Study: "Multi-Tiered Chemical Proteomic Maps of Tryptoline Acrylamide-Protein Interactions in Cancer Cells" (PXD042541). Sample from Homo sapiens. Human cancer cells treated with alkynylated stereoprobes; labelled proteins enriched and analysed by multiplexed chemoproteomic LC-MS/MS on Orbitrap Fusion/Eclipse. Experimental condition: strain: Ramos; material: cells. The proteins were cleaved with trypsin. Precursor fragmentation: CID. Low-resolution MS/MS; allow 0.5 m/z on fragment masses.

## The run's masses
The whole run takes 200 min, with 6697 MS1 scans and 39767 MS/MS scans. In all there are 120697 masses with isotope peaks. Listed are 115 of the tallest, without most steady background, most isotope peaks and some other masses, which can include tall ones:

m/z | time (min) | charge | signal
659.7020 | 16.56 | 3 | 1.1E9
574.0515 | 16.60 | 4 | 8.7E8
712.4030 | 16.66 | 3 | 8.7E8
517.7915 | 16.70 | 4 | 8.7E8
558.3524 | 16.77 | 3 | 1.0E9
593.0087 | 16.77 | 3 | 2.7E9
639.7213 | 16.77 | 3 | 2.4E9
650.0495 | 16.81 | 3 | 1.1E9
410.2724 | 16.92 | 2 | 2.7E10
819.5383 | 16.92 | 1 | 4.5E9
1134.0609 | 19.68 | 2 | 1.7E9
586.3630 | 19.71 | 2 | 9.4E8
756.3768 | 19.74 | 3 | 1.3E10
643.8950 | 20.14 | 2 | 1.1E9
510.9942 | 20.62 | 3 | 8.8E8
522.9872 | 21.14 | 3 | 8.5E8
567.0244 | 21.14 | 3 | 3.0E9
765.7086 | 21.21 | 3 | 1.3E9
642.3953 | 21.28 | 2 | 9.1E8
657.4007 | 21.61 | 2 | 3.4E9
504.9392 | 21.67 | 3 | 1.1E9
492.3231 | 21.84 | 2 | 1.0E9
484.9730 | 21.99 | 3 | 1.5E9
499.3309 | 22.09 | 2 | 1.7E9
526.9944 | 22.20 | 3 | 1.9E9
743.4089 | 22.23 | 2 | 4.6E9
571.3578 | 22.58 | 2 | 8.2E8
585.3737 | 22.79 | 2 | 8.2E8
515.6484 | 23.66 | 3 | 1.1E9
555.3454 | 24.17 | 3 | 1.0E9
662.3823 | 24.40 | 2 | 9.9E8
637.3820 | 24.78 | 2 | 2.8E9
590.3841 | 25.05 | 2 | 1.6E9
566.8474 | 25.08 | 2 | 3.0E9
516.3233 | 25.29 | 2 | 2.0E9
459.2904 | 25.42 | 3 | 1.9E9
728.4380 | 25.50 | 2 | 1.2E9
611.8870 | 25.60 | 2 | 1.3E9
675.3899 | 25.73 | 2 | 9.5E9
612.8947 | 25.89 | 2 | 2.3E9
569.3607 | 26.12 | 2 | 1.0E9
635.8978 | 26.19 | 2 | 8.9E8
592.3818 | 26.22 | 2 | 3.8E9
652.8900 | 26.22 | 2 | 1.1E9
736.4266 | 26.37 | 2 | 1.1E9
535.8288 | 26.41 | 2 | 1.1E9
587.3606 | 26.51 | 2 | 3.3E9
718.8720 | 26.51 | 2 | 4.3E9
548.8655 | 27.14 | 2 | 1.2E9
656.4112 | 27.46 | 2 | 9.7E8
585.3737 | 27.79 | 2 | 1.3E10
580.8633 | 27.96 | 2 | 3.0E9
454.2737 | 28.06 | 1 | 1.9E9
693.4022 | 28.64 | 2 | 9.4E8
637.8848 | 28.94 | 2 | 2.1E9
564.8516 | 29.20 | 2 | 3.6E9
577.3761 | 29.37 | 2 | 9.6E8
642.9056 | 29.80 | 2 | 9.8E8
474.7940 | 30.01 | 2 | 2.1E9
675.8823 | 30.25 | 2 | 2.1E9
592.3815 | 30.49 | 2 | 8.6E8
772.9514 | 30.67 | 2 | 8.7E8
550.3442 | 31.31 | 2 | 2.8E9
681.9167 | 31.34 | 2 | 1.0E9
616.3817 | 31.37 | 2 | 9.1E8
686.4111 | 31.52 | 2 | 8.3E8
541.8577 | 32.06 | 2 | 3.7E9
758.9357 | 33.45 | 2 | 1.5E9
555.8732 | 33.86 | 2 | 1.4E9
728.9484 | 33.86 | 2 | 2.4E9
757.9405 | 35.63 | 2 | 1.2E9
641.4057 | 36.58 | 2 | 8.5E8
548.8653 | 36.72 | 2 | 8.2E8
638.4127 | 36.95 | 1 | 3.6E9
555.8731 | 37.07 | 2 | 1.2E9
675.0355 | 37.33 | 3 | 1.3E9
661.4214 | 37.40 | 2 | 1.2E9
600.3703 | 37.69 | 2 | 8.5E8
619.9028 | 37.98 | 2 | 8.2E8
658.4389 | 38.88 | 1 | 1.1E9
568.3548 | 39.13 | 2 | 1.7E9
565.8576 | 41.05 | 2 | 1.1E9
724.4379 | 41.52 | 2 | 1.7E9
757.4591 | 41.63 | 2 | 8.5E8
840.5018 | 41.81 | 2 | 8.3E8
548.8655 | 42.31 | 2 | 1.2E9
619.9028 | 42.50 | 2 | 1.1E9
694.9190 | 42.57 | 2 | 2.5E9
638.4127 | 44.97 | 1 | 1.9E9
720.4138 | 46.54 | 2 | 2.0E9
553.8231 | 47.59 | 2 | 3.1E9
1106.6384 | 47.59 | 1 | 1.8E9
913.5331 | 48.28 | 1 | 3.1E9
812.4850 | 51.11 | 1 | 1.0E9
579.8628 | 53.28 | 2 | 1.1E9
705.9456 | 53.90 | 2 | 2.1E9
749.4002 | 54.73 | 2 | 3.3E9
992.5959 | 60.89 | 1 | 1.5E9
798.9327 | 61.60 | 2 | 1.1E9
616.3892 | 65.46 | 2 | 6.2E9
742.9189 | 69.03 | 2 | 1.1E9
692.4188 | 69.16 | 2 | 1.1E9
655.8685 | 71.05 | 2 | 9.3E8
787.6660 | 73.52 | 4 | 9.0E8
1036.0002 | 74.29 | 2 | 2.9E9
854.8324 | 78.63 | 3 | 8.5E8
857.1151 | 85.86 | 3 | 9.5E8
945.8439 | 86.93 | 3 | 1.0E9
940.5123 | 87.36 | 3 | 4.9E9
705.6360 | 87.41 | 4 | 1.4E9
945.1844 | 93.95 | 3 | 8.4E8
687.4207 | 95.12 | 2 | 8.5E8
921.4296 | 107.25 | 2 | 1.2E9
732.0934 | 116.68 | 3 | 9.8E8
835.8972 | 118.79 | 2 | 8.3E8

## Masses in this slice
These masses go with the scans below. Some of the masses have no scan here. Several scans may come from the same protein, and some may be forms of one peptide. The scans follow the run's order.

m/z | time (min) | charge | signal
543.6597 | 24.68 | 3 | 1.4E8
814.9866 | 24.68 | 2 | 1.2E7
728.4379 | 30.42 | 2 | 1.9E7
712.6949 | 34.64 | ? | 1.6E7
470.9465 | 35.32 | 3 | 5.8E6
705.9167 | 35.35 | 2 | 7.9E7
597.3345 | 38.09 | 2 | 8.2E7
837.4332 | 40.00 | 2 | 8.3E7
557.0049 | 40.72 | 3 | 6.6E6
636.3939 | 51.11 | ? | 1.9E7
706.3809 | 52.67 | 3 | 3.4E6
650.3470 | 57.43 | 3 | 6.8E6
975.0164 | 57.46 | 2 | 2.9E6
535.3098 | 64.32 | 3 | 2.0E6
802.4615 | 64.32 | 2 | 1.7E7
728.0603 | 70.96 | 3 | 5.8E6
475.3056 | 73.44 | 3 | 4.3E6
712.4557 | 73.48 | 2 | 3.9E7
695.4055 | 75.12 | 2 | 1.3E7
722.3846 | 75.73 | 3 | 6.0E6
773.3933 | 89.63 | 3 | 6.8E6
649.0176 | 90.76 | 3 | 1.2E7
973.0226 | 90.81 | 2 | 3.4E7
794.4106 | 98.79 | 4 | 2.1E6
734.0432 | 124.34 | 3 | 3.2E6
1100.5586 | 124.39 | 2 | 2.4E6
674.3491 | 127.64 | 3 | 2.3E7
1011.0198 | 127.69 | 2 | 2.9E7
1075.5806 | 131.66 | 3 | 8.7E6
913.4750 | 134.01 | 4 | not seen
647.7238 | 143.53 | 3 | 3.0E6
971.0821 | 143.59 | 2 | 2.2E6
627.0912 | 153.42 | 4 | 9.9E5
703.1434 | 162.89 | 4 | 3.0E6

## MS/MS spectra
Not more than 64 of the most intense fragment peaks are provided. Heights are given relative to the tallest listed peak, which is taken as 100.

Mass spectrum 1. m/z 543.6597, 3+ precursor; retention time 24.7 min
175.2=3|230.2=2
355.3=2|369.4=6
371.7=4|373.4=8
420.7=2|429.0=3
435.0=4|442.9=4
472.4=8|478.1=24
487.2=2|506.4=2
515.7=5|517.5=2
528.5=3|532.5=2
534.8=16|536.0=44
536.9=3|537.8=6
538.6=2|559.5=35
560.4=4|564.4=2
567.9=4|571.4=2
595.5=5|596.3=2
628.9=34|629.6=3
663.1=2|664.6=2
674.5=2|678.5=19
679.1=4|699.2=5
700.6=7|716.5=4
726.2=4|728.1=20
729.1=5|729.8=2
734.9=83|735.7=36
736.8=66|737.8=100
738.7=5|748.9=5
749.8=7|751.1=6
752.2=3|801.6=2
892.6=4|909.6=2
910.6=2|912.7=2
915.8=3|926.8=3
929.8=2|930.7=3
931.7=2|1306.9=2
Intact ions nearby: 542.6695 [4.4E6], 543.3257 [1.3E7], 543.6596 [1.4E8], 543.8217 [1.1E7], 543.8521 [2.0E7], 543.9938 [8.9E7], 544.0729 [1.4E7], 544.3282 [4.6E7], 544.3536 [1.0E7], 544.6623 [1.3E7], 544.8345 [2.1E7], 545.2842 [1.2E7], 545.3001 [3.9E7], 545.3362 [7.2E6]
Peak assignments: 737.8 = b1; 536.0 = b4^2; 559.5 = y5; 628.9 = b6^2; 728.1 = b8^2; 678.5 = b7^2; 369.4 = b1^2; 738.7 = b1 isotope; 442.9 = b2^2; 892.6 = y8; 560.4 = y5 isotope; 175.2 = y1; 355.3 = y3-H2O; 674.5 = y6
Assignment: [TMTpro]-K[TMTpro]FADGEVVR (confidence 0.99)
Protein: Delta(14)-sterol reductase LBR (LBR, Q14739)

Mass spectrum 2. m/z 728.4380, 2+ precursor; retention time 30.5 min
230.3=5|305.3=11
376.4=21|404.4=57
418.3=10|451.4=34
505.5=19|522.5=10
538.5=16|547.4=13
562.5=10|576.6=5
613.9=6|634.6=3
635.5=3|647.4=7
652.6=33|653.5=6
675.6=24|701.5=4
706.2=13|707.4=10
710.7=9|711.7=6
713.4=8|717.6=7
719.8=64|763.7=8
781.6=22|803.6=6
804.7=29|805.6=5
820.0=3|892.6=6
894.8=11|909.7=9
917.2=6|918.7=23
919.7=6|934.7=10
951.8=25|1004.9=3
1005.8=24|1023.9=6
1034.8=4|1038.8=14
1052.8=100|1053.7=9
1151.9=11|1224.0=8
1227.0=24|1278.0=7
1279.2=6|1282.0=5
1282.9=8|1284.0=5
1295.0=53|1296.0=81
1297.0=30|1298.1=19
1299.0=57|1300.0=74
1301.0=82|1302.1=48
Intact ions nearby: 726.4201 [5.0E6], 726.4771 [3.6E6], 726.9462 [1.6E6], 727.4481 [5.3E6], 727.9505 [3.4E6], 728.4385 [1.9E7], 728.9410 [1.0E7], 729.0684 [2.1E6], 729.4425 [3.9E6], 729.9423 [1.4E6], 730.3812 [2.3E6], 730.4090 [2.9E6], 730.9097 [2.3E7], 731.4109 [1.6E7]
Peak assignments: 1052.8 = y7; 719.8 = parent-H2O^2; 404.4 = b1; 451.4 = y1; 652.6 = y3; 804.7 = b5; 951.8 = y6; 675.6 = b4; 1005.8 = b7; 918.7 = b6; 781.6 = y4; 376.4 = a1; 505.5 = b2; 538.5 = y2; 894.8 = y5; 562.5 = b3; 934.7 = y6-NH3; 1053.7 = y7 isotope; 763.7 = y4-H2O; 653.5 = y3 isotope; 919.7 = b6 isotope; 805.6 = b5 isotope; 1034.8 = y7-H2O; 635.5 = y3-NH3; 634.6 = y3-H2O
Assignment: [TMTpro]-VTGLENSK[TMTpro] (confidence 0.99)
Protein: Secretion-regulating guanine nucleotide exchange factor (SERGEF, Q9UGK8)

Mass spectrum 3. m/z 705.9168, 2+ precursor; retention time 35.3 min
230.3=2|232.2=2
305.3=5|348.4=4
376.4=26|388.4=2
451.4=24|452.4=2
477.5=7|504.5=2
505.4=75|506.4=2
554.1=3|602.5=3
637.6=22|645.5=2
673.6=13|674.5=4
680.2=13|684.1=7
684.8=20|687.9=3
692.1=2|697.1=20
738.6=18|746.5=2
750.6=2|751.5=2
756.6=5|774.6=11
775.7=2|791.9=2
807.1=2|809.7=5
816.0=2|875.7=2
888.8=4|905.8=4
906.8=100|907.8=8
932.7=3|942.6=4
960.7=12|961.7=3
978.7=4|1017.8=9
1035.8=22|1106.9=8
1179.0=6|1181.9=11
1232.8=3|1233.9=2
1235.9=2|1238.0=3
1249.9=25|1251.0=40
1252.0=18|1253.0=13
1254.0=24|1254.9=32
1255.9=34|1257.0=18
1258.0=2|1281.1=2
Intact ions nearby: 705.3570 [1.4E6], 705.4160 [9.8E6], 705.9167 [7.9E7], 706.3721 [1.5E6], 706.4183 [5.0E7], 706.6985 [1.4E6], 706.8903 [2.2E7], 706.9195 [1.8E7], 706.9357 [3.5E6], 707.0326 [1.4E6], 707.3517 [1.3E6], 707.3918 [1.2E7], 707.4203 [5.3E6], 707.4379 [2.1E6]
Peak assignments: 906.8 = y5; 505.4 = b2; 376.4 = b1; 451.4 = y1; 1035.8 = y6; 637.6 = y2; 697.1 = parent-H2O^2; 738.6 = y3; 673.6 = b4; 960.7 = b6; 774.6 = b5; 1017.8 = y6-H2O; 907.8 = y5 isotope; 477.5 = a2; 756.6 = b5-H2O; 809.7 = y4; 674.5 = b4 isotope; 348.4 = a1; 888.8 = y5-H2O; 942.6 = b6-H2O; 932.7 = a6; 961.7 = b6 isotope; 602.5 = b3; 775.7 = b5 isotope; 506.4 = b2 isotope; 645.5 = a4; 452.4 = y1 isotope
Assignment: [TMTpro]-AEPATWK[TMTpro] (confidence 0.99)
Protein: Interferon regulatory factor 8 (IRF8, Q02556)

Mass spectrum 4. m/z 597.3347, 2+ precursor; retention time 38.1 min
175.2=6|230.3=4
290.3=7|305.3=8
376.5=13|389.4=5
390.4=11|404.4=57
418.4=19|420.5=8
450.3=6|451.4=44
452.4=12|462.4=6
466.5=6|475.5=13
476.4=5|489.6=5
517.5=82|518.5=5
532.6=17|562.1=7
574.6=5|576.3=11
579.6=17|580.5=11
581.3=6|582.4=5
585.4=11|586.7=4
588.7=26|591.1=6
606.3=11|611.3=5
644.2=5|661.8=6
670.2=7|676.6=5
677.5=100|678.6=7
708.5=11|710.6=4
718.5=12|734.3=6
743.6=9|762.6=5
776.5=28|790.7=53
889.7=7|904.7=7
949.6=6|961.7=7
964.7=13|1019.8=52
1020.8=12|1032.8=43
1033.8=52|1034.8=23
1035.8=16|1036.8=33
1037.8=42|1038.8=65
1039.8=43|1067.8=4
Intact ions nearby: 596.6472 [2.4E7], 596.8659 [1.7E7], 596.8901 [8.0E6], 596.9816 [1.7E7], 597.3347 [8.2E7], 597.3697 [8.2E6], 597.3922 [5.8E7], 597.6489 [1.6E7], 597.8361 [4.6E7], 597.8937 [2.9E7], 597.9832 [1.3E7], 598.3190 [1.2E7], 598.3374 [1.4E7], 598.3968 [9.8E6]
Peak assignments: 677.5 = y5; 517.5 = b2; 1019.8 = b6; 776.5 = y6; 588.7 = parent-H2O^2; 418.4 = b1; 718.5 = b4; 1020.8 = b6 isotope; 390.4 = a1; 678.6 = y5 isotope; 904.7 = b5; 290.3 = y2; 175.2 = y1; 476.4 = y3; 518.5 = b2 isotope; 489.6 = a2
Assignment: [TMTpro]-IVSNWDR (confidence 0.85)
Protein: Cell death regulator Aven (AVEN, Q9NQS1)

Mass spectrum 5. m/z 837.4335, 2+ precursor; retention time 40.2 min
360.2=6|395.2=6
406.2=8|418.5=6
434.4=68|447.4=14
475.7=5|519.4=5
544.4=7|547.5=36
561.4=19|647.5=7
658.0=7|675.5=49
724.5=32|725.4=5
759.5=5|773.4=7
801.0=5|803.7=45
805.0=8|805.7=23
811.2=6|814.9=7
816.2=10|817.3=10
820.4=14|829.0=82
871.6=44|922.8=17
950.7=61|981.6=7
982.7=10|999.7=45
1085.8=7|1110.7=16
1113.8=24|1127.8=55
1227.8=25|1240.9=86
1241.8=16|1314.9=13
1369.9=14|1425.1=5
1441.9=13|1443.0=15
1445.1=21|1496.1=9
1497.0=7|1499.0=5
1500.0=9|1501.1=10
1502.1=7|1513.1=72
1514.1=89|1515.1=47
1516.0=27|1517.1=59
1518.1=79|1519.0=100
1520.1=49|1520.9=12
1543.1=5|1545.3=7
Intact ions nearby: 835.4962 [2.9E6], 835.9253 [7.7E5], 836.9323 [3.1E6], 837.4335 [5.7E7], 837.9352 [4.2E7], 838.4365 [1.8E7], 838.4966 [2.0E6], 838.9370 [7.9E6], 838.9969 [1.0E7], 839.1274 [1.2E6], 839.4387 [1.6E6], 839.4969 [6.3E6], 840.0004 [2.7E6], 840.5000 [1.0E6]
Peak assignments: 1240.9 = y10; 434.4 = b1; 950.7 = b5; 1127.8 = y9; 675.5 = b3; 803.7 = b4; 999.7 = y8; 871.6 = y7; 547.5 = b2; 724.5 = y6; 1227.8 = b7; 1113.8 = b6; 561.4 = y5; 1110.7 = y9-NH3; 1241.8 = y10 isotope; 1443.0 = b9; 447.4 = y4; 1314.9 = b8; 1501.1 = b10 isotope; 1500.0 = b10; 544.4 = y5-NH3; 647.5 = a3; 1085.8 = a6; 981.6 = y8-H2O; 519.4 = a2; 725.4 = y6 isotope
Assignment: [TMTpro]-ELQQFYNSQGR (confidence 0.99)
Protein: Interferon regulatory factor 8 (IRF8, Q02556)

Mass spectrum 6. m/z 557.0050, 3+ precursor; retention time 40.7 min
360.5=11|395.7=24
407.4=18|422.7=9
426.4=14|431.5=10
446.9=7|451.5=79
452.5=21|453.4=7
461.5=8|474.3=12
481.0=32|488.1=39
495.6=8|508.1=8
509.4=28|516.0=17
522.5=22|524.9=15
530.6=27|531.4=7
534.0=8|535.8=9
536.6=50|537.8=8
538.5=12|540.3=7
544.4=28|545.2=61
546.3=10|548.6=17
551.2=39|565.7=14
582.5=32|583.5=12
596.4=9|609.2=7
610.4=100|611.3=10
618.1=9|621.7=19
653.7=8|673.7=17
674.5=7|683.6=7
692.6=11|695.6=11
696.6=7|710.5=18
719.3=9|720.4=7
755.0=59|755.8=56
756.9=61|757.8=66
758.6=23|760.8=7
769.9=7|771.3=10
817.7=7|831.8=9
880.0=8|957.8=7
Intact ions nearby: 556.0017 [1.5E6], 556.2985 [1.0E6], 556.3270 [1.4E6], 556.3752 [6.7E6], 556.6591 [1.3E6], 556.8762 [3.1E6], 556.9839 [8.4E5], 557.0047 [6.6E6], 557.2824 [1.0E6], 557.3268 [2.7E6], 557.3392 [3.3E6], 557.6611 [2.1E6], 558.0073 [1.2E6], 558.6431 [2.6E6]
Peak assignments: 451.5 = y1; 488.1 = b6^2; 551.2 = parent-H2O^3; 582.5 = y2; 544.4 = b7^2; 395.7 = b4^2; 452.5 = y1 isotope; 583.5 = y2 isotope; 360.5 = b3^2; 695.6 = y3; 431.5 = b5^2; 719.3 = b3; 461.5 = b1; 540.3 = y7^2
Assignment: [TMTpro]-REEAALLMK[TMTpro] (confidence 0.99)
Protein: TPR and ankyrin repeat-containing protein 1 (TRANK1, O15050)

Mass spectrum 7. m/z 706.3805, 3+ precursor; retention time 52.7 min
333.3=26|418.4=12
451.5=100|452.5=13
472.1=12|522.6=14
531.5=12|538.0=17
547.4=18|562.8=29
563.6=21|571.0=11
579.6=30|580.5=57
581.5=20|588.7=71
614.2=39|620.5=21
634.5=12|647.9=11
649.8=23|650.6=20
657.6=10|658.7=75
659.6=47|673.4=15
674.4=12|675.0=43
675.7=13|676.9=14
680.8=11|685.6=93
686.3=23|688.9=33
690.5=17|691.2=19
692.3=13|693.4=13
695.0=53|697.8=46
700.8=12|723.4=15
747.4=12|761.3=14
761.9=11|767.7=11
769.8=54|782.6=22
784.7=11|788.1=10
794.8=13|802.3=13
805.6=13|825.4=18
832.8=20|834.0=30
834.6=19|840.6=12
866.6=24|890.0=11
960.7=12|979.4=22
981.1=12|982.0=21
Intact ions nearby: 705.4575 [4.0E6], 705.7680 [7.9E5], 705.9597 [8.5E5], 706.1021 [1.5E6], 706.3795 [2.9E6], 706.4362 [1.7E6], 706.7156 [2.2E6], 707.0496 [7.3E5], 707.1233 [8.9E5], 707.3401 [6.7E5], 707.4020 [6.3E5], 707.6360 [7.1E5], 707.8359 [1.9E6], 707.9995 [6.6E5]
Peak assignments: 451.5 = y1; 685.6 = b4-H2O; 588.7 = b8^2; 580.5 = y2; 769.8 = b11^2; 695.0 = b10-H2O^2; 579.6 = y7^2 or b8-H2O^2; 834.0 = b12^2; 782.6 = y4; 581.5 = y2 isotope; 538.0 = b7^2; 522.6 = y6^2; 452.5 = y1 isotope; 472.1 = b6-H2O^2 or y5^2; 531.5 = b2; 700.8 = parent-H2O^3; 418.4 = b1; 960.7 = b6
Assignment: [TMTpro]-IIATEQNTC[Carbamidomethyl]AMEK[TMTpro] (confidence 0.99)
Protein: TPR and ankyrin repeat-containing protein 1 (TRANK1, O15050)

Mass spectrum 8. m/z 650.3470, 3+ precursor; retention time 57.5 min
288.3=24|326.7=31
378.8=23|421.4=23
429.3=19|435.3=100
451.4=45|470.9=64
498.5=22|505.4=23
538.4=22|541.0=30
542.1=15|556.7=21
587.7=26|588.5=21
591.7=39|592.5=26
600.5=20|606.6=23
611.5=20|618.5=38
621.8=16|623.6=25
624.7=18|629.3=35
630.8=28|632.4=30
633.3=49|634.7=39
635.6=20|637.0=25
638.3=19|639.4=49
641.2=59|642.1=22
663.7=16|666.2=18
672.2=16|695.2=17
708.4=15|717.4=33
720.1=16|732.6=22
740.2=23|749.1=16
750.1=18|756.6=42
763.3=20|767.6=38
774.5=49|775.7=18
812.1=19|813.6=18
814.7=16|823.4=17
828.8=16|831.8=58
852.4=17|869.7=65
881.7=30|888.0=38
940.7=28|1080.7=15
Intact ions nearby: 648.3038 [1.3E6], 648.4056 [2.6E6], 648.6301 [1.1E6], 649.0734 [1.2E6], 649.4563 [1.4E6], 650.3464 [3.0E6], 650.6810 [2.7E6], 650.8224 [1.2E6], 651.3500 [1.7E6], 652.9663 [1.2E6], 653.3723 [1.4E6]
Peak assignments: 869.7 = b4; 831.8 = b12^2; 756.6 = b3; 591.7 = b7^2; 767.6 = y7; 888.0 = b13^2; 881.7 = y8; 541.0 = y10^2; 940.7 = b5; 288.3 = y2; 505.4 = y9^2; 498.5 = y4; 600.5 = a2; 1080.7 = y10
Assignment: [TMTpro]-YC[Carbamidomethyl]QIAQNDPGPILR (confidence 0.99)
Protein: TPR and ankyrin repeat-containing protein 1 (TRANK1, O15050)

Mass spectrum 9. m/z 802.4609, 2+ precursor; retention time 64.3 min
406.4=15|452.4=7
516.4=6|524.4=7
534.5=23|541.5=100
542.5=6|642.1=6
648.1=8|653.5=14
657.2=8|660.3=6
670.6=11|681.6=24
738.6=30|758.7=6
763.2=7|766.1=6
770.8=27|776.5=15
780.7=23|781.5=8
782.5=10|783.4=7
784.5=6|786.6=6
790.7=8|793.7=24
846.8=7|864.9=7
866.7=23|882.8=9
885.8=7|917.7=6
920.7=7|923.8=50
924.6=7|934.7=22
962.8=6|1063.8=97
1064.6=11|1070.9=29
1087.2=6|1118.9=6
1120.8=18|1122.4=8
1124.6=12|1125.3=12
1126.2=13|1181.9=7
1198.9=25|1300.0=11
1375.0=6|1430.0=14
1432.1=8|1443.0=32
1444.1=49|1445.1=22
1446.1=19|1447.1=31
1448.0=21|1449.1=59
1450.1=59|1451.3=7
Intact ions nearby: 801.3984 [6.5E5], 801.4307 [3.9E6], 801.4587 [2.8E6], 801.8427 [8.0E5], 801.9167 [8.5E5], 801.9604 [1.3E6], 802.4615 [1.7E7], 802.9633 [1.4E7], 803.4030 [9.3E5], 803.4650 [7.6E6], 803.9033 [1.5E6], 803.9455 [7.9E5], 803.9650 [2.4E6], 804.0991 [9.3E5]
Peak assignments: 541.5 = y5; 1063.8 = b7; 923.8 = y9; 738.6 = b4; 1070.9 = y10; 1198.9 = y11; 681.6 = b3; 793.7 = parent-H2O^2; 866.7 = y8; 534.5 = b2; 934.7 = b6; 1120.8 = b8; 406.4 = b1; 653.5 = a3; 1430.0 = b11; 1064.6 = b7 isotope; 670.6 = y6; 1181.9 = y11-NH3; 524.4 = y5-NH3; 542.5 = y5 isotope; 516.4 = b2-H2O; 917.7 = b6-NH3
Assignment: [TMTpro]-TQFGPVEGPLVR (confidence 0.99)
Protein: PR domain zinc finger protein 10 (PRDM10, Q9NQV6)

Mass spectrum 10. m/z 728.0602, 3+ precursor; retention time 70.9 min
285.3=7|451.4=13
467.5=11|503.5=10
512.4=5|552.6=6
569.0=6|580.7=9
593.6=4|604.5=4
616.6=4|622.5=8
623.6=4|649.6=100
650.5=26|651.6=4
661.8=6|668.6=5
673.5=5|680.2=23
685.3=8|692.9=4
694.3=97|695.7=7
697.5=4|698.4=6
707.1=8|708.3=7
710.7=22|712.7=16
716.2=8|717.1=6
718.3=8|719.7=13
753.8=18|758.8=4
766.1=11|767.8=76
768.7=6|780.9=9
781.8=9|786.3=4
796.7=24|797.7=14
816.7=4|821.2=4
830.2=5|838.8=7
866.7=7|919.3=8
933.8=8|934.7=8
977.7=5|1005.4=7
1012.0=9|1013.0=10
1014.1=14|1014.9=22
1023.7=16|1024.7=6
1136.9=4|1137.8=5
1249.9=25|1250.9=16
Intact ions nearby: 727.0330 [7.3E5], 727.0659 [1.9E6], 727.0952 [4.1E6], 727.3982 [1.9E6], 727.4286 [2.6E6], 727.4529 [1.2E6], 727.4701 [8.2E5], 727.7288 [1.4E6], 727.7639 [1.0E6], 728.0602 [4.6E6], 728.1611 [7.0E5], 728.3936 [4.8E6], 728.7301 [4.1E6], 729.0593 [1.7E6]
Peak assignments: 649.6 = y3; 694.3 = b10^2; 767.8 = b11^2; 650.5 = y3 isotope; 1249.9 = b9; 796.7 = y4; 1250.9 = b9 isotope; 1023.7 = b7; 797.7 = y4 isotope; 451.4 = y1; 467.5 = y5^2; 503.5 = b7-H2O^2; 780.9 = y11^2; 580.7 = y7^2; 622.5 = b3; 933.8 = y5; 838.8 = y12^2; 866.7 = b13^2; 569.0 = b8^2; 1024.7 = b7 isotope; 552.6 = y2; 512.4 = b7^2; 604.5 = b3-H2O; 1136.9 = b8; 616.6 = b9-H2O^2; 623.6 = b3 isotope
Assignment: [TMTpro]-SDDGTQDLLHFPTK[TMTpro] (confidence 0.99)
Protein: PR domain zinc finger protein 10 (PRDM10, Q9NQV6)

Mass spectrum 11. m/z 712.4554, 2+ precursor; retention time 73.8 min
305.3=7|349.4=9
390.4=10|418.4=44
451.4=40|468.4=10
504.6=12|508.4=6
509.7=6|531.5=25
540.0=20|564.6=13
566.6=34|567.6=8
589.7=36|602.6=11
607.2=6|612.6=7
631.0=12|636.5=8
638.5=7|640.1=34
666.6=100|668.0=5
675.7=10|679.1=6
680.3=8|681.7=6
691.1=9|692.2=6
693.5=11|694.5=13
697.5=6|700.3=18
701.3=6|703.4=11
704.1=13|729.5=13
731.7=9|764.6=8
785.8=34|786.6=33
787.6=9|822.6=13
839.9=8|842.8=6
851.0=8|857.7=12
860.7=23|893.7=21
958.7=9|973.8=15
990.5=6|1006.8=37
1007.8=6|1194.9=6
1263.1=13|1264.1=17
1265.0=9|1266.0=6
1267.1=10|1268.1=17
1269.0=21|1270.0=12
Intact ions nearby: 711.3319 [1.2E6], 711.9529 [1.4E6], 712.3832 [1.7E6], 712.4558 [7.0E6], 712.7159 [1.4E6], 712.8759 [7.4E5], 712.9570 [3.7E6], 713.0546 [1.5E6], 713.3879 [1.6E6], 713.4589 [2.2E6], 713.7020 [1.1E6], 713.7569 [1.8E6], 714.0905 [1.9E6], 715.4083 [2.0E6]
Peak assignments: 418.4 = b1; 451.4 = y1; 1006.8 = y6; 531.5 = b2; 860.7 = b5; 893.7 = y5; 973.8 = b6; 564.6 = y2; 822.6 = y4; 602.6 = b3; 693.5 = y3; 703.4 = parent-H2O^2; 390.4 = a1; 731.7 = b4; 1007.8 = y6 isotope
Assignment: [TMTpro]-ILAEELK[TMTpro] (confidence 0.99)
Protein: TPR and ankyrin repeat-containing protein 1 (TRANK1, O15050)

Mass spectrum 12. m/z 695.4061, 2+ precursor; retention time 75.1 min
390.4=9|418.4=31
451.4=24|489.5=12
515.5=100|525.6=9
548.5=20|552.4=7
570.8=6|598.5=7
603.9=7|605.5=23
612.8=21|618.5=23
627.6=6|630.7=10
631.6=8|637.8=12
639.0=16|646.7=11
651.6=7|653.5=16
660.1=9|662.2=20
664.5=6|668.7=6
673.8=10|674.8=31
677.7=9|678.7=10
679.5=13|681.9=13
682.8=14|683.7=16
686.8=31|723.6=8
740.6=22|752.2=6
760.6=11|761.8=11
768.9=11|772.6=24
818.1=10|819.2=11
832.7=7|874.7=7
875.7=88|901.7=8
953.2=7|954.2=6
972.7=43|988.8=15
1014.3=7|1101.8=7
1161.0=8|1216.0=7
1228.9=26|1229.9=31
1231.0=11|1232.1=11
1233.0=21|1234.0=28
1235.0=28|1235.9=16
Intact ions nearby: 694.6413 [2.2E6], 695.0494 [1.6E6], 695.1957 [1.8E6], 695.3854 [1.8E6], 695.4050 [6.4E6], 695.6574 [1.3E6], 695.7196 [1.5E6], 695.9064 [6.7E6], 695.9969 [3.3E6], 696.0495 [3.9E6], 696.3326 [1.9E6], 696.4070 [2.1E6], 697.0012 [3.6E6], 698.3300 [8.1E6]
Peak assignments: 515.5 = y4; 875.7 = b6; 972.7 = y9; 418.4 = b1; 686.8 = parent-H2O^2; 772.6 = y7; 451.4 = y8^2; 618.5 = b3; 988.8 = b7; 489.5 = b2; 760.6 = b5; 390.4 = a1; 901.7 = y8; 1216.0 = b9; 1101.8 = b8
Assignment: [TMTpro]-LAEAADLLNR (confidence 0.99)
Protein: TPR and ankyrin repeat-containing protein 1 (TRANK1, O15050)

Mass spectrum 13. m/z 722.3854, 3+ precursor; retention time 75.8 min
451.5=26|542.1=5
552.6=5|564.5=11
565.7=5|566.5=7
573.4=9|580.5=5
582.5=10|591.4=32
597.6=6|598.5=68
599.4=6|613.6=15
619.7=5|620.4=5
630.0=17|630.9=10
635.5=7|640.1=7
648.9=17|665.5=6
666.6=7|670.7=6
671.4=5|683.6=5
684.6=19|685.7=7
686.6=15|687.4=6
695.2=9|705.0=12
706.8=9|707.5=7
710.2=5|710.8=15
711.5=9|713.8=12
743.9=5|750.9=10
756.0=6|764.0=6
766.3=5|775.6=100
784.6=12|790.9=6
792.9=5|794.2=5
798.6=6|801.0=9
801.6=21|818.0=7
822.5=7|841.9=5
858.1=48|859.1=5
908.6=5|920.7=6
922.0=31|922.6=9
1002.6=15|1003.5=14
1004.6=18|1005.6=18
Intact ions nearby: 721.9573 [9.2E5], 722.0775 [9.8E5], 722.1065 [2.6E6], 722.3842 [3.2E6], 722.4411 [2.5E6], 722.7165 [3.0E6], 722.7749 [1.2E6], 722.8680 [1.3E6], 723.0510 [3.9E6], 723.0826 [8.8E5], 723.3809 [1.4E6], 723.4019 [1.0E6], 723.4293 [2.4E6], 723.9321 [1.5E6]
Peak assignments: 775.6 = b11-H2O^2; 598.5 = y2; 858.1 = b12^2; 591.4 = b7^2; 451.5 = y1; 684.6 = b9^2; 648.9 = b8^2; 784.6 = b11^2; 711.5 = y3; 599.4 = y2 isotope; 798.6 = y4
Assignment: [TMTpro]-QDYNQEVDASIFK[TMTpro] (confidence 0.75)
Protein: Interferon regulatory factor 8 (IRF8, Q02556), if the peptide is right

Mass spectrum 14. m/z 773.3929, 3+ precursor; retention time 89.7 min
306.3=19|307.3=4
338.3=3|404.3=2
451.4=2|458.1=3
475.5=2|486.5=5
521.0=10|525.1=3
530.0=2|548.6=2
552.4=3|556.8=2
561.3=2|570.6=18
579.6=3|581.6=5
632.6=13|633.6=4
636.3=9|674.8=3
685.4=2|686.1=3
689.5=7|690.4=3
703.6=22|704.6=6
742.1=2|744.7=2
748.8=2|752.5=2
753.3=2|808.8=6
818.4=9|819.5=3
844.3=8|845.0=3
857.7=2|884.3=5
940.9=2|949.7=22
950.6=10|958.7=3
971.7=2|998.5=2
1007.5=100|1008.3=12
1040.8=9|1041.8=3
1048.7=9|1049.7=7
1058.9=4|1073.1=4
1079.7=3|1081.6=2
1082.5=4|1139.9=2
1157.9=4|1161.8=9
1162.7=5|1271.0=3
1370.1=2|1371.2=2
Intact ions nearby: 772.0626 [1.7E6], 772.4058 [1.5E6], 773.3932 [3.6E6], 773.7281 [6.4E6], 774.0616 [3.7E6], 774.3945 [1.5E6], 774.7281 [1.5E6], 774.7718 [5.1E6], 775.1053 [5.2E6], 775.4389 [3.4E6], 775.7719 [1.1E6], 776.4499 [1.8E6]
Peak assignments: 703.6 = b4; 949.7 = y7 or b16^2; 306.3 = y2; 570.6 = b10-H2O^2; 632.6 = b3; 521.0 = b9-H2O^2; 636.3 = b11^2; 1048.7 = y8; 818.4 = y6; 1161.8 = y9; 1040.8 = b9-H2O; 844.3 = y16^2; 689.5 = y5; 1049.7 = y8 isotope; 704.6 = b4 isotope; 808.8 = y15^2; 1162.7 = y9 isotope; 581.6 = y9^2; 884.3 = b15^2; 1058.9 = b9; 633.6 = b3 isotope; 1157.9 = b10; 579.6 = b10^2; 1041.8 = b9-H2O isotope; 552.4 = y4; 1271.0 = b11; 674.8 = y11^2; 525.1 = y8^2; 690.4 = y5 isotope; 819.5 = y6 isotope; 475.5 = y7^2; 857.7 = b6; 1370.1 = b12; 530.0 = b9^2; 971.7 = b8
Assignment: [TMTpro]-VLDAPGGGSVLVMEHMDMR (confidence 0.99)
Protein: Ketosamine-3-kinase (FN3KRP, Q9HA64)

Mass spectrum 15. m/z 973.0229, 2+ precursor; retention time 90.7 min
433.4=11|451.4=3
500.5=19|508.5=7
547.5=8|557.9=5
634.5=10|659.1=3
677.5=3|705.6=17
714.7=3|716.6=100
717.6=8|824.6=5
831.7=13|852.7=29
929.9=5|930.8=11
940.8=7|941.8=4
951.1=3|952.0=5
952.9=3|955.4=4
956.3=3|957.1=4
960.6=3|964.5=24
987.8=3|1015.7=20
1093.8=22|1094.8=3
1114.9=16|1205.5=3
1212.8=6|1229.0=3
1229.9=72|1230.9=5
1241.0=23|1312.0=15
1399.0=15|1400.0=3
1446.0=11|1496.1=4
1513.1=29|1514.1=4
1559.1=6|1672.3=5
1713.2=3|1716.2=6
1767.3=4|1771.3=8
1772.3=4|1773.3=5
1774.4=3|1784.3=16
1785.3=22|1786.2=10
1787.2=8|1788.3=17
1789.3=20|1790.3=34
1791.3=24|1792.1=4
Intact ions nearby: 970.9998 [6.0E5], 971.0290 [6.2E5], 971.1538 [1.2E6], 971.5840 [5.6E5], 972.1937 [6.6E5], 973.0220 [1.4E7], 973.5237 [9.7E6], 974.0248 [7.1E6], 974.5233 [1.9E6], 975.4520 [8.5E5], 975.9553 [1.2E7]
Peak assignments: 716.6 = y6; 1229.9 = b8; 852.7 = b5; 1513.1 = y13; 1241.0 = y10; 1093.8 = y9; 1015.7 = b6; 500.5 = y4; 705.6 = b4; 1114.9 = b7; 1312.0 = y11; 1399.0 = y12; 831.7 = y7; 1446.0 = b10; 433.4 = b1; 930.8 = y8; 634.5 = b3; 547.5 = b2; 1771.3 = b13; 717.6 = y6 isotope; 1559.1 = b11; 1212.8 = b8-NH3; 824.6 = a5; 1230.9 = b8 isotope; 1672.3 = b12; 1514.1 = y13 isotope; 1772.3 = b13 isotope; 677.5 = a4; 1094.8 = y9 isotope; 987.8 = a6; 1400.0 = y12 isotope
Assignment: [TMTpro]-QNSAFYVDSELLVR (confidence 0.99)
Protein: Cell death regulator Aven (AVEN, Q9NQS1)

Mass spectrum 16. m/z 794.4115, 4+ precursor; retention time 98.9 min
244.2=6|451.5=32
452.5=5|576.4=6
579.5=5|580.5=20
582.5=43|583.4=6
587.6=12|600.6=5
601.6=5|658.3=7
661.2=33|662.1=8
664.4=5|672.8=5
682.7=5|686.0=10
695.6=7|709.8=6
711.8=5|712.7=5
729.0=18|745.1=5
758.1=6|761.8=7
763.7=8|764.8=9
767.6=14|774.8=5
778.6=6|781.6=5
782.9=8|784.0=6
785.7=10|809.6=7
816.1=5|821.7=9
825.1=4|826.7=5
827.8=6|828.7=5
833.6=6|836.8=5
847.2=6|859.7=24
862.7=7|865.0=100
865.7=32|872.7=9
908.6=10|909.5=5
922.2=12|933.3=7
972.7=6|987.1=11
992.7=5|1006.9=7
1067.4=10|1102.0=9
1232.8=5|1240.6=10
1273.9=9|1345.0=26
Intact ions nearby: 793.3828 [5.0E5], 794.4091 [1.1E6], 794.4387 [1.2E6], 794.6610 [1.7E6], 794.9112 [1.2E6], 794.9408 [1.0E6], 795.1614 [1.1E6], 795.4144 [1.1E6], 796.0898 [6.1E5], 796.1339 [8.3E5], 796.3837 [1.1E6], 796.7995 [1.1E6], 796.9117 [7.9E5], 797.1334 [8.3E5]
Peak assignments: 582.5 = y2; 661.2 = b8^2; 451.5 = y1; 767.6 = b4-NH3; 922.2 = b14^2; 587.6 = b7^2; 821.7 = y12-H2O^2; 872.7 = b13^2; 695.6 = y3; 809.6 = y4; 972.7 = y5; 583.4 = y2 isotope; 758.1 = b10^2; 452.5 = y1 isotope
Assignment: [TMTpro]-EHVNPEYFPPASAVETEYNIMK[TMTpro] isolated at M+1 (confidence 0.90); alternatively [TMTpro]-EHVN[Deamidated]PEYFPPASAVETEYNIMK[TMTpro] (confidence 0.05)
Either deamidation, or the instrument picked a heavier isotope.
Protein: TPR and ankyrin repeat-containing protein 1 (TRANK1, O15050)

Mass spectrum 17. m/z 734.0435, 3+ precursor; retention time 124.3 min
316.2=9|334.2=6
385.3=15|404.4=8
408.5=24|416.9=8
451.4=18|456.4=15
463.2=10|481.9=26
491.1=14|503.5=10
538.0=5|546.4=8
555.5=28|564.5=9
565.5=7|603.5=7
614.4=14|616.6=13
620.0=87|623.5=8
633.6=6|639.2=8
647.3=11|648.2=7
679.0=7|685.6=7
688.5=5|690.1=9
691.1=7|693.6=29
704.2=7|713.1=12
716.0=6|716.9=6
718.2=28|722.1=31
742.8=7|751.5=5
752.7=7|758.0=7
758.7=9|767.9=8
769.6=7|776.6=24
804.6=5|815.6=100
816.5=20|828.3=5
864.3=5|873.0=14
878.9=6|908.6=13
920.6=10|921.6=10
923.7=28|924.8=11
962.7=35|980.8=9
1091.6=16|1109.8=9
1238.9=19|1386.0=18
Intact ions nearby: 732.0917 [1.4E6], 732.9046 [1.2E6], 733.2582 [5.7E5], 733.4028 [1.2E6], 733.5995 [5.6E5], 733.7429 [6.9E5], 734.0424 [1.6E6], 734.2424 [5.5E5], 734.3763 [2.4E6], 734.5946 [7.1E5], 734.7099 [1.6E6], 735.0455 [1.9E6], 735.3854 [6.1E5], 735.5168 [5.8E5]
Peak assignments: 815.6 = y7; 620.0 = b8^2; 962.7 = y8; 693.6 = b9^2; 555.5 = b7^2; 923.7 = b5; 481.9 = y8^2; 776.6 = b4; 408.5 = y7^2; 816.5 = y7 isotope; 1238.9 = b8; 1386.0 = b9; 1091.6 = y9; 385.3 = y3; 456.4 = y4; 491.1 = b6^2; 873.0 = b12^2; 908.6 = b13^2; 616.6 = b3; 713.1 = y12^2; 924.8 = b5 isotope; 503.5 = b2; 1109.8 = b7; 980.8 = b6; 404.4 = b1; 546.4 = y9^2; 603.5 = y5
Assignment: [TMTpro]-VVLC[Carbamidomethyl]FGEEFPDM[Oxidation]APLR (confidence 0.99)
Protein: Interferon regulatory factor 8 (IRF8, Q02556)

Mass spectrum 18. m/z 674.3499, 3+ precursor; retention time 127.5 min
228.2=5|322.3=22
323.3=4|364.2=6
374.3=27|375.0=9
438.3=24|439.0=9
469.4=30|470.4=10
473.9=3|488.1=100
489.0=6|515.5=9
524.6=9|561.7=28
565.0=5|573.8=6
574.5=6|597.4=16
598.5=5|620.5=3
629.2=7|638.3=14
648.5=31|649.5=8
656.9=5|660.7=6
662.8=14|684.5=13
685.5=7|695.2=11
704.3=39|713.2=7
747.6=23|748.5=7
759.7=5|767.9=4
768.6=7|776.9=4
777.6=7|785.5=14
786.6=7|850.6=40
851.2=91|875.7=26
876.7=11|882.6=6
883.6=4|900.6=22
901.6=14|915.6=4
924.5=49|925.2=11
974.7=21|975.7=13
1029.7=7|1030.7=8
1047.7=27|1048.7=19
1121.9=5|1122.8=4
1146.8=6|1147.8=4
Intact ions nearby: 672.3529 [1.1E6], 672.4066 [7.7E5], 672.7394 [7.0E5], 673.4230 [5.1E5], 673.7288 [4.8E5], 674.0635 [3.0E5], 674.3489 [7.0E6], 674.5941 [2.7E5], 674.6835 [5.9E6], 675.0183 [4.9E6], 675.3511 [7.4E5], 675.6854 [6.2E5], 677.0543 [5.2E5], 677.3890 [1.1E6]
Peak assignments: 488.1 = b6^2; 850.6 = b12^2; 704.3 = b10-H2O^2; 648.5 = b3; 469.4 = y3; 561.7 = b7^2; 374.3 = b4^2; 1047.7 = y8; 875.7 = b5; 747.6 = b4; 900.6 = y7; 322.3 = y2; 974.7 = b6; 1048.7 = y8 isotope; 597.4 = y4; 638.3 = y10^2; 785.5 = y6; 901.6 = y7 isotope; 684.5 = y5; 975.7 = b6 isotope; 876.7 = b5 isotope; 470.4 = y3 isotope; 524.6 = y8^2; 515.5 = y8-H2O^2; 649.5 = b3 isotope; 748.5 = b4 isotope; 1029.7 = y8-H2O; 713.2 = b10^2; 786.6 = y6 isotope; 685.5 = y5 isotope; 1146.8 = y9; 660.7 = b9-H2O^2; 573.8 = y9^2; 598.5 = y4 isotope; 565.0 = y9-H2O^2; 1121.9 = b7; 1147.8 = y9 isotope; 1122.8 = b7 isotope; 620.5 = a3
Assignment: [TMTpro]-DEVVQVFDTSQFFR (confidence 0.99)
Protein: Interferon regulatory factor 8 (IRF8, Q02556)

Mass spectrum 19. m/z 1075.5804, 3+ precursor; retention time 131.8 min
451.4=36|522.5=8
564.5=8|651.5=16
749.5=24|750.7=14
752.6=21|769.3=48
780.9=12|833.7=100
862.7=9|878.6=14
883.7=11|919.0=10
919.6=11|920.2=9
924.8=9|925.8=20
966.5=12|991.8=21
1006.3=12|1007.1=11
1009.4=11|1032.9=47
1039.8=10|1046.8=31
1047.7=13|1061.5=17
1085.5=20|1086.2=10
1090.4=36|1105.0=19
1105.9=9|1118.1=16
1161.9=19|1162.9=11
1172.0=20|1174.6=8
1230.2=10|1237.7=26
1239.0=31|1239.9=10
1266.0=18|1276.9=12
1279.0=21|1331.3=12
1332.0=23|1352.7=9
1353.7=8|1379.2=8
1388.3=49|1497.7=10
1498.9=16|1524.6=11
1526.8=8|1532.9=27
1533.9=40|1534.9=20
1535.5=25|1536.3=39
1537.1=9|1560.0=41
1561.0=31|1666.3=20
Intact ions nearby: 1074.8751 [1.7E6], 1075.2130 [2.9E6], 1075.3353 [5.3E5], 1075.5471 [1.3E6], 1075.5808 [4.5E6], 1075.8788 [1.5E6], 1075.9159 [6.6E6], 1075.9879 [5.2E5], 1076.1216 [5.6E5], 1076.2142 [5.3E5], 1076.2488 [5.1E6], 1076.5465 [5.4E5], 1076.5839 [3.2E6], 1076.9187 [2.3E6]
Peak assignments: 833.7 = b9^2; 769.3 = b8^2; 1032.9 = b13^2; 1560.0 = y11; 451.4 = y1; 1090.4 = b14^2; 1239.0 = y16^2; 1561.0 = y11 isotope; 1046.8 = y6; 749.5 = b4; 991.8 = b6; 752.6 = y4; 1172.0 = b15^2; 925.8 = b11^2; 1666.3 = b9; 1161.9 = y7; 1105.0 = b7; 1266.0 = b17^2; 1061.5 = y13^2; 1118.1 = y14^2; 750.7 = b4 isotope; 878.6 = b5; 1047.7 = y6 isotope; 780.9 = y11^2; 1276.9 = y8; 1331.3 = b18^2; 966.5 = b12-H2O^2; 1162.9 = y7 isotope; 883.7 = y5; 1105.9 = b7 isotope; 564.5 = y2; 1174.6 = y15^2
Assignment: [TMTpro]-SEIDELIK[TMTpro]EPSVDDYMGMIK[TMTpro] (confidence 0.99)
Protein: Interferon regulatory factor 8 (IRF8, Q02556)

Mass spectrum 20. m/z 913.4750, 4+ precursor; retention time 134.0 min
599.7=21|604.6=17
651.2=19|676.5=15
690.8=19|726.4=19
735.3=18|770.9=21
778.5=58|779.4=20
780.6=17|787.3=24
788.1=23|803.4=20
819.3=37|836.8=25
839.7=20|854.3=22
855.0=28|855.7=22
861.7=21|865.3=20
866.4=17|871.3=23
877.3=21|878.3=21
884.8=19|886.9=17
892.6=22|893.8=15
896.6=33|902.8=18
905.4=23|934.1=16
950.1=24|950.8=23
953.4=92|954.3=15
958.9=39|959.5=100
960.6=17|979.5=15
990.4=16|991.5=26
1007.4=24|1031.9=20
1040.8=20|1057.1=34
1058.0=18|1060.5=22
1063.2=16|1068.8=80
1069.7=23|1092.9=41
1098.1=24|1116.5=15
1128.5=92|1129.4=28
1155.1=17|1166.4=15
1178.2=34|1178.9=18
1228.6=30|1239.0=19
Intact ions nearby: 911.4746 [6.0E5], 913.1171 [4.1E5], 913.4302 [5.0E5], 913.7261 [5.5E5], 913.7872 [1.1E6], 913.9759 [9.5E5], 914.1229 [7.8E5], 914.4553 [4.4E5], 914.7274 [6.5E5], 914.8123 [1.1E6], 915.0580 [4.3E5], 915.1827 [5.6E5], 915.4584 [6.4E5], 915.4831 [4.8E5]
Peak assignments: 778.5 = b4; 958.9 = y28^3; 1057.1 = y20^2; 836.8 = y16^2; 1060.5 = b7; 779.4 = b4 isotope; 990.4 = b16^2
Assignment: [TMTpro]-DNEDGPQHTVAAVDLLVPGVGELFGGGLREER (confidence 0.90)
Protein: Asparaginyl-tRNA synthetase (NARS2, Q96I59)

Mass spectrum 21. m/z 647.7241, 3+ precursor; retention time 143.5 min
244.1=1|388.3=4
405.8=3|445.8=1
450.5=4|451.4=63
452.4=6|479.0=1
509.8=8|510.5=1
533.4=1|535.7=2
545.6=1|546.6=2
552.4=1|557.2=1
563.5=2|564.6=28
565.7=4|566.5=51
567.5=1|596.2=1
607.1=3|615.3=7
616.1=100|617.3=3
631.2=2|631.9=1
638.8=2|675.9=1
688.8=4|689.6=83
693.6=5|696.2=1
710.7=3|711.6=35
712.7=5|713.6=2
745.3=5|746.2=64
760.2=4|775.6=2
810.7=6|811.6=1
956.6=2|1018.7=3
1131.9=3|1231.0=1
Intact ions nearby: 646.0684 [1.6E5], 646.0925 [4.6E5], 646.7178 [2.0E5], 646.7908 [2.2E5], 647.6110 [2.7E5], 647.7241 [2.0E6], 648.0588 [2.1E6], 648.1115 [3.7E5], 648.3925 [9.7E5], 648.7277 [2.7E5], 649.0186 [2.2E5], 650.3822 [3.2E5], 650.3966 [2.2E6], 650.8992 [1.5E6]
Peak assignments: 616.1 = b8^2; 689.6 = b9^2; 746.2 = b10^2; 451.4 = y1; 566.5 = b7^2; 711.6 = y3; 564.6 = y2; 509.8 = b6^2; 810.7 = y4; 452.4 = y1 isotope; 712.7 = y3 isotope; 693.6 = y3-H2O; 565.7 = y2 isotope; 388.3 = b4^2; 1018.7 = b6; 1131.9 = b7; 607.1 = b8-H2O^2; 775.6 = b4; 811.6 = y4 isotope
Assignment: [TMTpro]-LDIEDQLVFLK[TMTpro] (confidence 0.99)
Protein: TPR and ankyrin repeat-containing protein 1 (TRANK1, O15050)

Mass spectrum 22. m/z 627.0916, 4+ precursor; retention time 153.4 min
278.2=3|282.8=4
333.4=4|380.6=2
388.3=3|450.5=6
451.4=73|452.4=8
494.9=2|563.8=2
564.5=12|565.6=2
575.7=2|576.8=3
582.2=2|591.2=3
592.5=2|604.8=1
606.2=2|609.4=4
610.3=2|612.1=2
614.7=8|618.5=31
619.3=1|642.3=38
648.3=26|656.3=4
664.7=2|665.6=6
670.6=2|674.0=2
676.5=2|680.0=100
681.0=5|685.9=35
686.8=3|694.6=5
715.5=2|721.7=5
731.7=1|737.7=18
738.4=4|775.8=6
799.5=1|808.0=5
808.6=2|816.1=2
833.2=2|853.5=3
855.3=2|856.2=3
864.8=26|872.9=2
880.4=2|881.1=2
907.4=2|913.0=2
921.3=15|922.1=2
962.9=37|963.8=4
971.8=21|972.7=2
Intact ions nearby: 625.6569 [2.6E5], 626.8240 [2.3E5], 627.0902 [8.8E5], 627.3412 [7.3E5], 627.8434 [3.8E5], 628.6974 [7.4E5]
Peak assignments: 451.4 = y1; 962.9 = y6; 864.8 = b15^2; 971.8 = b17^2; 737.7 = y17-H2O^3; 921.3 = b16^2; 564.5 = y2; 452.4 = y1 isotope; 665.6 = y3; 808.0 = b14^2; 963.8 = y6 isotope; 278.2 = b2; 565.6 = y2 isotope
Assignment: YNEDLELEDAIHTAILTLK[TMTpro] (confidence 0.55)
Protein: Proteasome subunit alpha type-2 (PSMA2, P25787), if the peptide is right

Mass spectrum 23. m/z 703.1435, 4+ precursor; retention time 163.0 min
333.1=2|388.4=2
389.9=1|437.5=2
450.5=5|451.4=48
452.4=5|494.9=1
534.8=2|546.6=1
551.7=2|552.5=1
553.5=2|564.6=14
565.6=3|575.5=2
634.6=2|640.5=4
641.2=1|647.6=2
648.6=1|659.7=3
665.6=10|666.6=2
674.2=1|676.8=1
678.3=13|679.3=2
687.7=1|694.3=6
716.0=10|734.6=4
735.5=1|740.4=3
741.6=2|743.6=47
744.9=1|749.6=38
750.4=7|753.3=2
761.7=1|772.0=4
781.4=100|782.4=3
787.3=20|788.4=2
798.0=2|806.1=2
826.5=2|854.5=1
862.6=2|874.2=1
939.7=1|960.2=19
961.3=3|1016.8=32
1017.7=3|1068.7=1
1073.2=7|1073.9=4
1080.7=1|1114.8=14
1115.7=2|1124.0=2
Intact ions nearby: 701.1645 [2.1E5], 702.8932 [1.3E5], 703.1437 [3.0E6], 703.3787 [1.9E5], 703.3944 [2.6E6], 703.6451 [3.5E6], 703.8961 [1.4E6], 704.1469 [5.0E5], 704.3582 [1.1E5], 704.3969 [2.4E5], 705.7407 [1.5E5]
Peak assignments: 451.4 = y1; 743.6 = y17^3; 1016.8 = b15^2; 960.2 = b14^2; 564.6 = y2; 1114.8 = y17^2 or b17-H2O^2; 665.6 = y3; 1073.2 = b16^2; 452.4 = y1 isotope; 565.6 = y2 isotope; 1124.0 = b17^2; 647.6 = y3-H2O; 666.6 = y3 isotope
Assignment: [TMTpro]-YNEDLELEDAIHTAILTLK[TMTpro] (confidence 0.99)
Protein: Proteasome subunit alpha type-2 (PSMA2, P25787)

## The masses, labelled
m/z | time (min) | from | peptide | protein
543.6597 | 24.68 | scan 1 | [TMTpro]-K[TMTpro]FADGEVVR | LBR
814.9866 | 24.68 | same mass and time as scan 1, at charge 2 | [TMTpro]-K[TMTpro]FADGEVVR | LBR
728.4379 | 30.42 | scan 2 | [TMTpro]-VTGLENSK[TMTpro] | SERGEF
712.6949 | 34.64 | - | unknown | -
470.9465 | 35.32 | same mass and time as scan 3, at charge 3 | [TMTpro]-AEPATWK[TMTpro] | IRF8
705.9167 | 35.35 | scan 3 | [TMTpro]-AEPATWK[TMTpro] | IRF8
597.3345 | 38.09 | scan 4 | [TMTpro]-IVSNWDR | AVEN
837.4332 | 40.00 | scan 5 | [TMTpro]-ELQQFYNSQGR | IRF8
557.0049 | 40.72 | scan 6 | [TMTpro]-REEAALLMK[TMTpro] | TRANK1
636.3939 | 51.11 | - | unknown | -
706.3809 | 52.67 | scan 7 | [TMTpro]-IIATEQNTC[Carbamidomethyl]AMEK[TMTpro] | TRANK1
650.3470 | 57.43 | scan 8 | [TMTpro]-YC[Carbamidomethyl]QIAQNDPGPILR | TRANK1
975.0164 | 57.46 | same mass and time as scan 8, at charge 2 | [TMTpro]-YC[Carbamidomethyl]QIAQNDPGPILR | TRANK1
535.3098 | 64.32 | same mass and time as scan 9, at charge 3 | [TMTpro]-TQFGPVEGPLVR | PRDM10
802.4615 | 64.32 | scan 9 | [TMTpro]-TQFGPVEGPLVR | PRDM10
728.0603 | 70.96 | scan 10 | [TMTpro]-SDDGTQDLLHFPTK[TMTpro] | PRDM10
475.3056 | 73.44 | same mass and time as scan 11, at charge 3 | [TMTpro]-ILAEELK[TMTpro] | TRANK1
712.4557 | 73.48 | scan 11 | [TMTpro]-ILAEELK[TMTpro] | TRANK1
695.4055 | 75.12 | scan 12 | [TMTpro]-LAEAADLLNR | TRANK1
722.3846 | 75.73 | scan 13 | [TMTpro]-QDYNQEVDASIFK[TMTpro] (uncertain) | IRF8, if the peptide is right
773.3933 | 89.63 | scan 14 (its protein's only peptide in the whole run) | [TMTpro]-VLDAPGGGSVLVMEHMDMR | FN3KRP (rests on one peptide)
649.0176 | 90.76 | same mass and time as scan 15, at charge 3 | [TMTpro]-QNSAFYVDSELLVR | AVEN
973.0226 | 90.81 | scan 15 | [TMTpro]-QNSAFYVDSELLVR | AVEN
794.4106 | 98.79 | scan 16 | [TMTpro]-EHVNPEYFPPASAVETEYNIMK[TMTpro] isolated at M+1 | TRANK1
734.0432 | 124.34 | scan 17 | [TMTpro]-VVLC[Carbamidomethyl]FGEEFPDM[Oxidation]APLR | IRF8
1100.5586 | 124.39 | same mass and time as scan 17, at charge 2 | [TMTpro]-VVLC[Carbamidomethyl]FGEEFPDM[Oxidation]APLR | IRF8
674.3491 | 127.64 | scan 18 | [TMTpro]-DEVVQVFDTSQFFR | IRF8
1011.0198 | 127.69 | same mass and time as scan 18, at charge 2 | [TMTpro]-DEVVQVFDTSQFFR | IRF8
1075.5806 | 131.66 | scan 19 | [TMTpro]-SEIDELIK[TMTpro]EPSVDDYMGMIK[TMTpro] | IRF8
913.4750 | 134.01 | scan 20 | [TMTpro]-DNEDGPQHTVAAVDLLVPGVGELFGGGLREER | NARS2
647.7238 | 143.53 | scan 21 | [TMTpro]-LDIEDQLVFLK[TMTpro] | TRANK1
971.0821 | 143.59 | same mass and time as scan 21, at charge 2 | [TMTpro]-LDIEDQLVFLK[TMTpro] | TRANK1
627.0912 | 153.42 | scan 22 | YNEDLELEDAIHTAILTLK[TMTpro] (uncertain) | PSMA2, if the peptide is right
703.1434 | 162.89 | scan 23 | [TMTpro]-YNEDLELEDAIHTAILTLK[TMTpro] | PSMA2

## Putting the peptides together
- Scans 3, 5, 17, 18 and 19: 5 peptides of Interferon regulatory factor 8 (IRF8, Q02556). These scans cover residues 73-79, 141-160, 316-340 and 346-361 of its 426 residues. Scan 13 may belong here too.
- Scans 4 and 15: 2 peptides of Cell death regulator Aven (AVEN, Q9NQS1). These scans cover residues 114-120 and 172-185 of its 362 residues.
- Scans 6, 7, 8, 11, 12, 16 and 21: 7 peptides of TPR and ankyrin repeat-containing protein 1 (TRANK1, O15050). These scans cover residues 874-886, 963-984, 1890-1900, 1905-1914, 1918-1926, 2082-2095 and 2201-2207 of its 2925 residues.
- Scans 9 and 10: 2 peptides of PR domain zinc finger protein 10 (PRDM10, Q9NQV6). These scans cover residues 231-242 and 424-437 of its 1147 residues.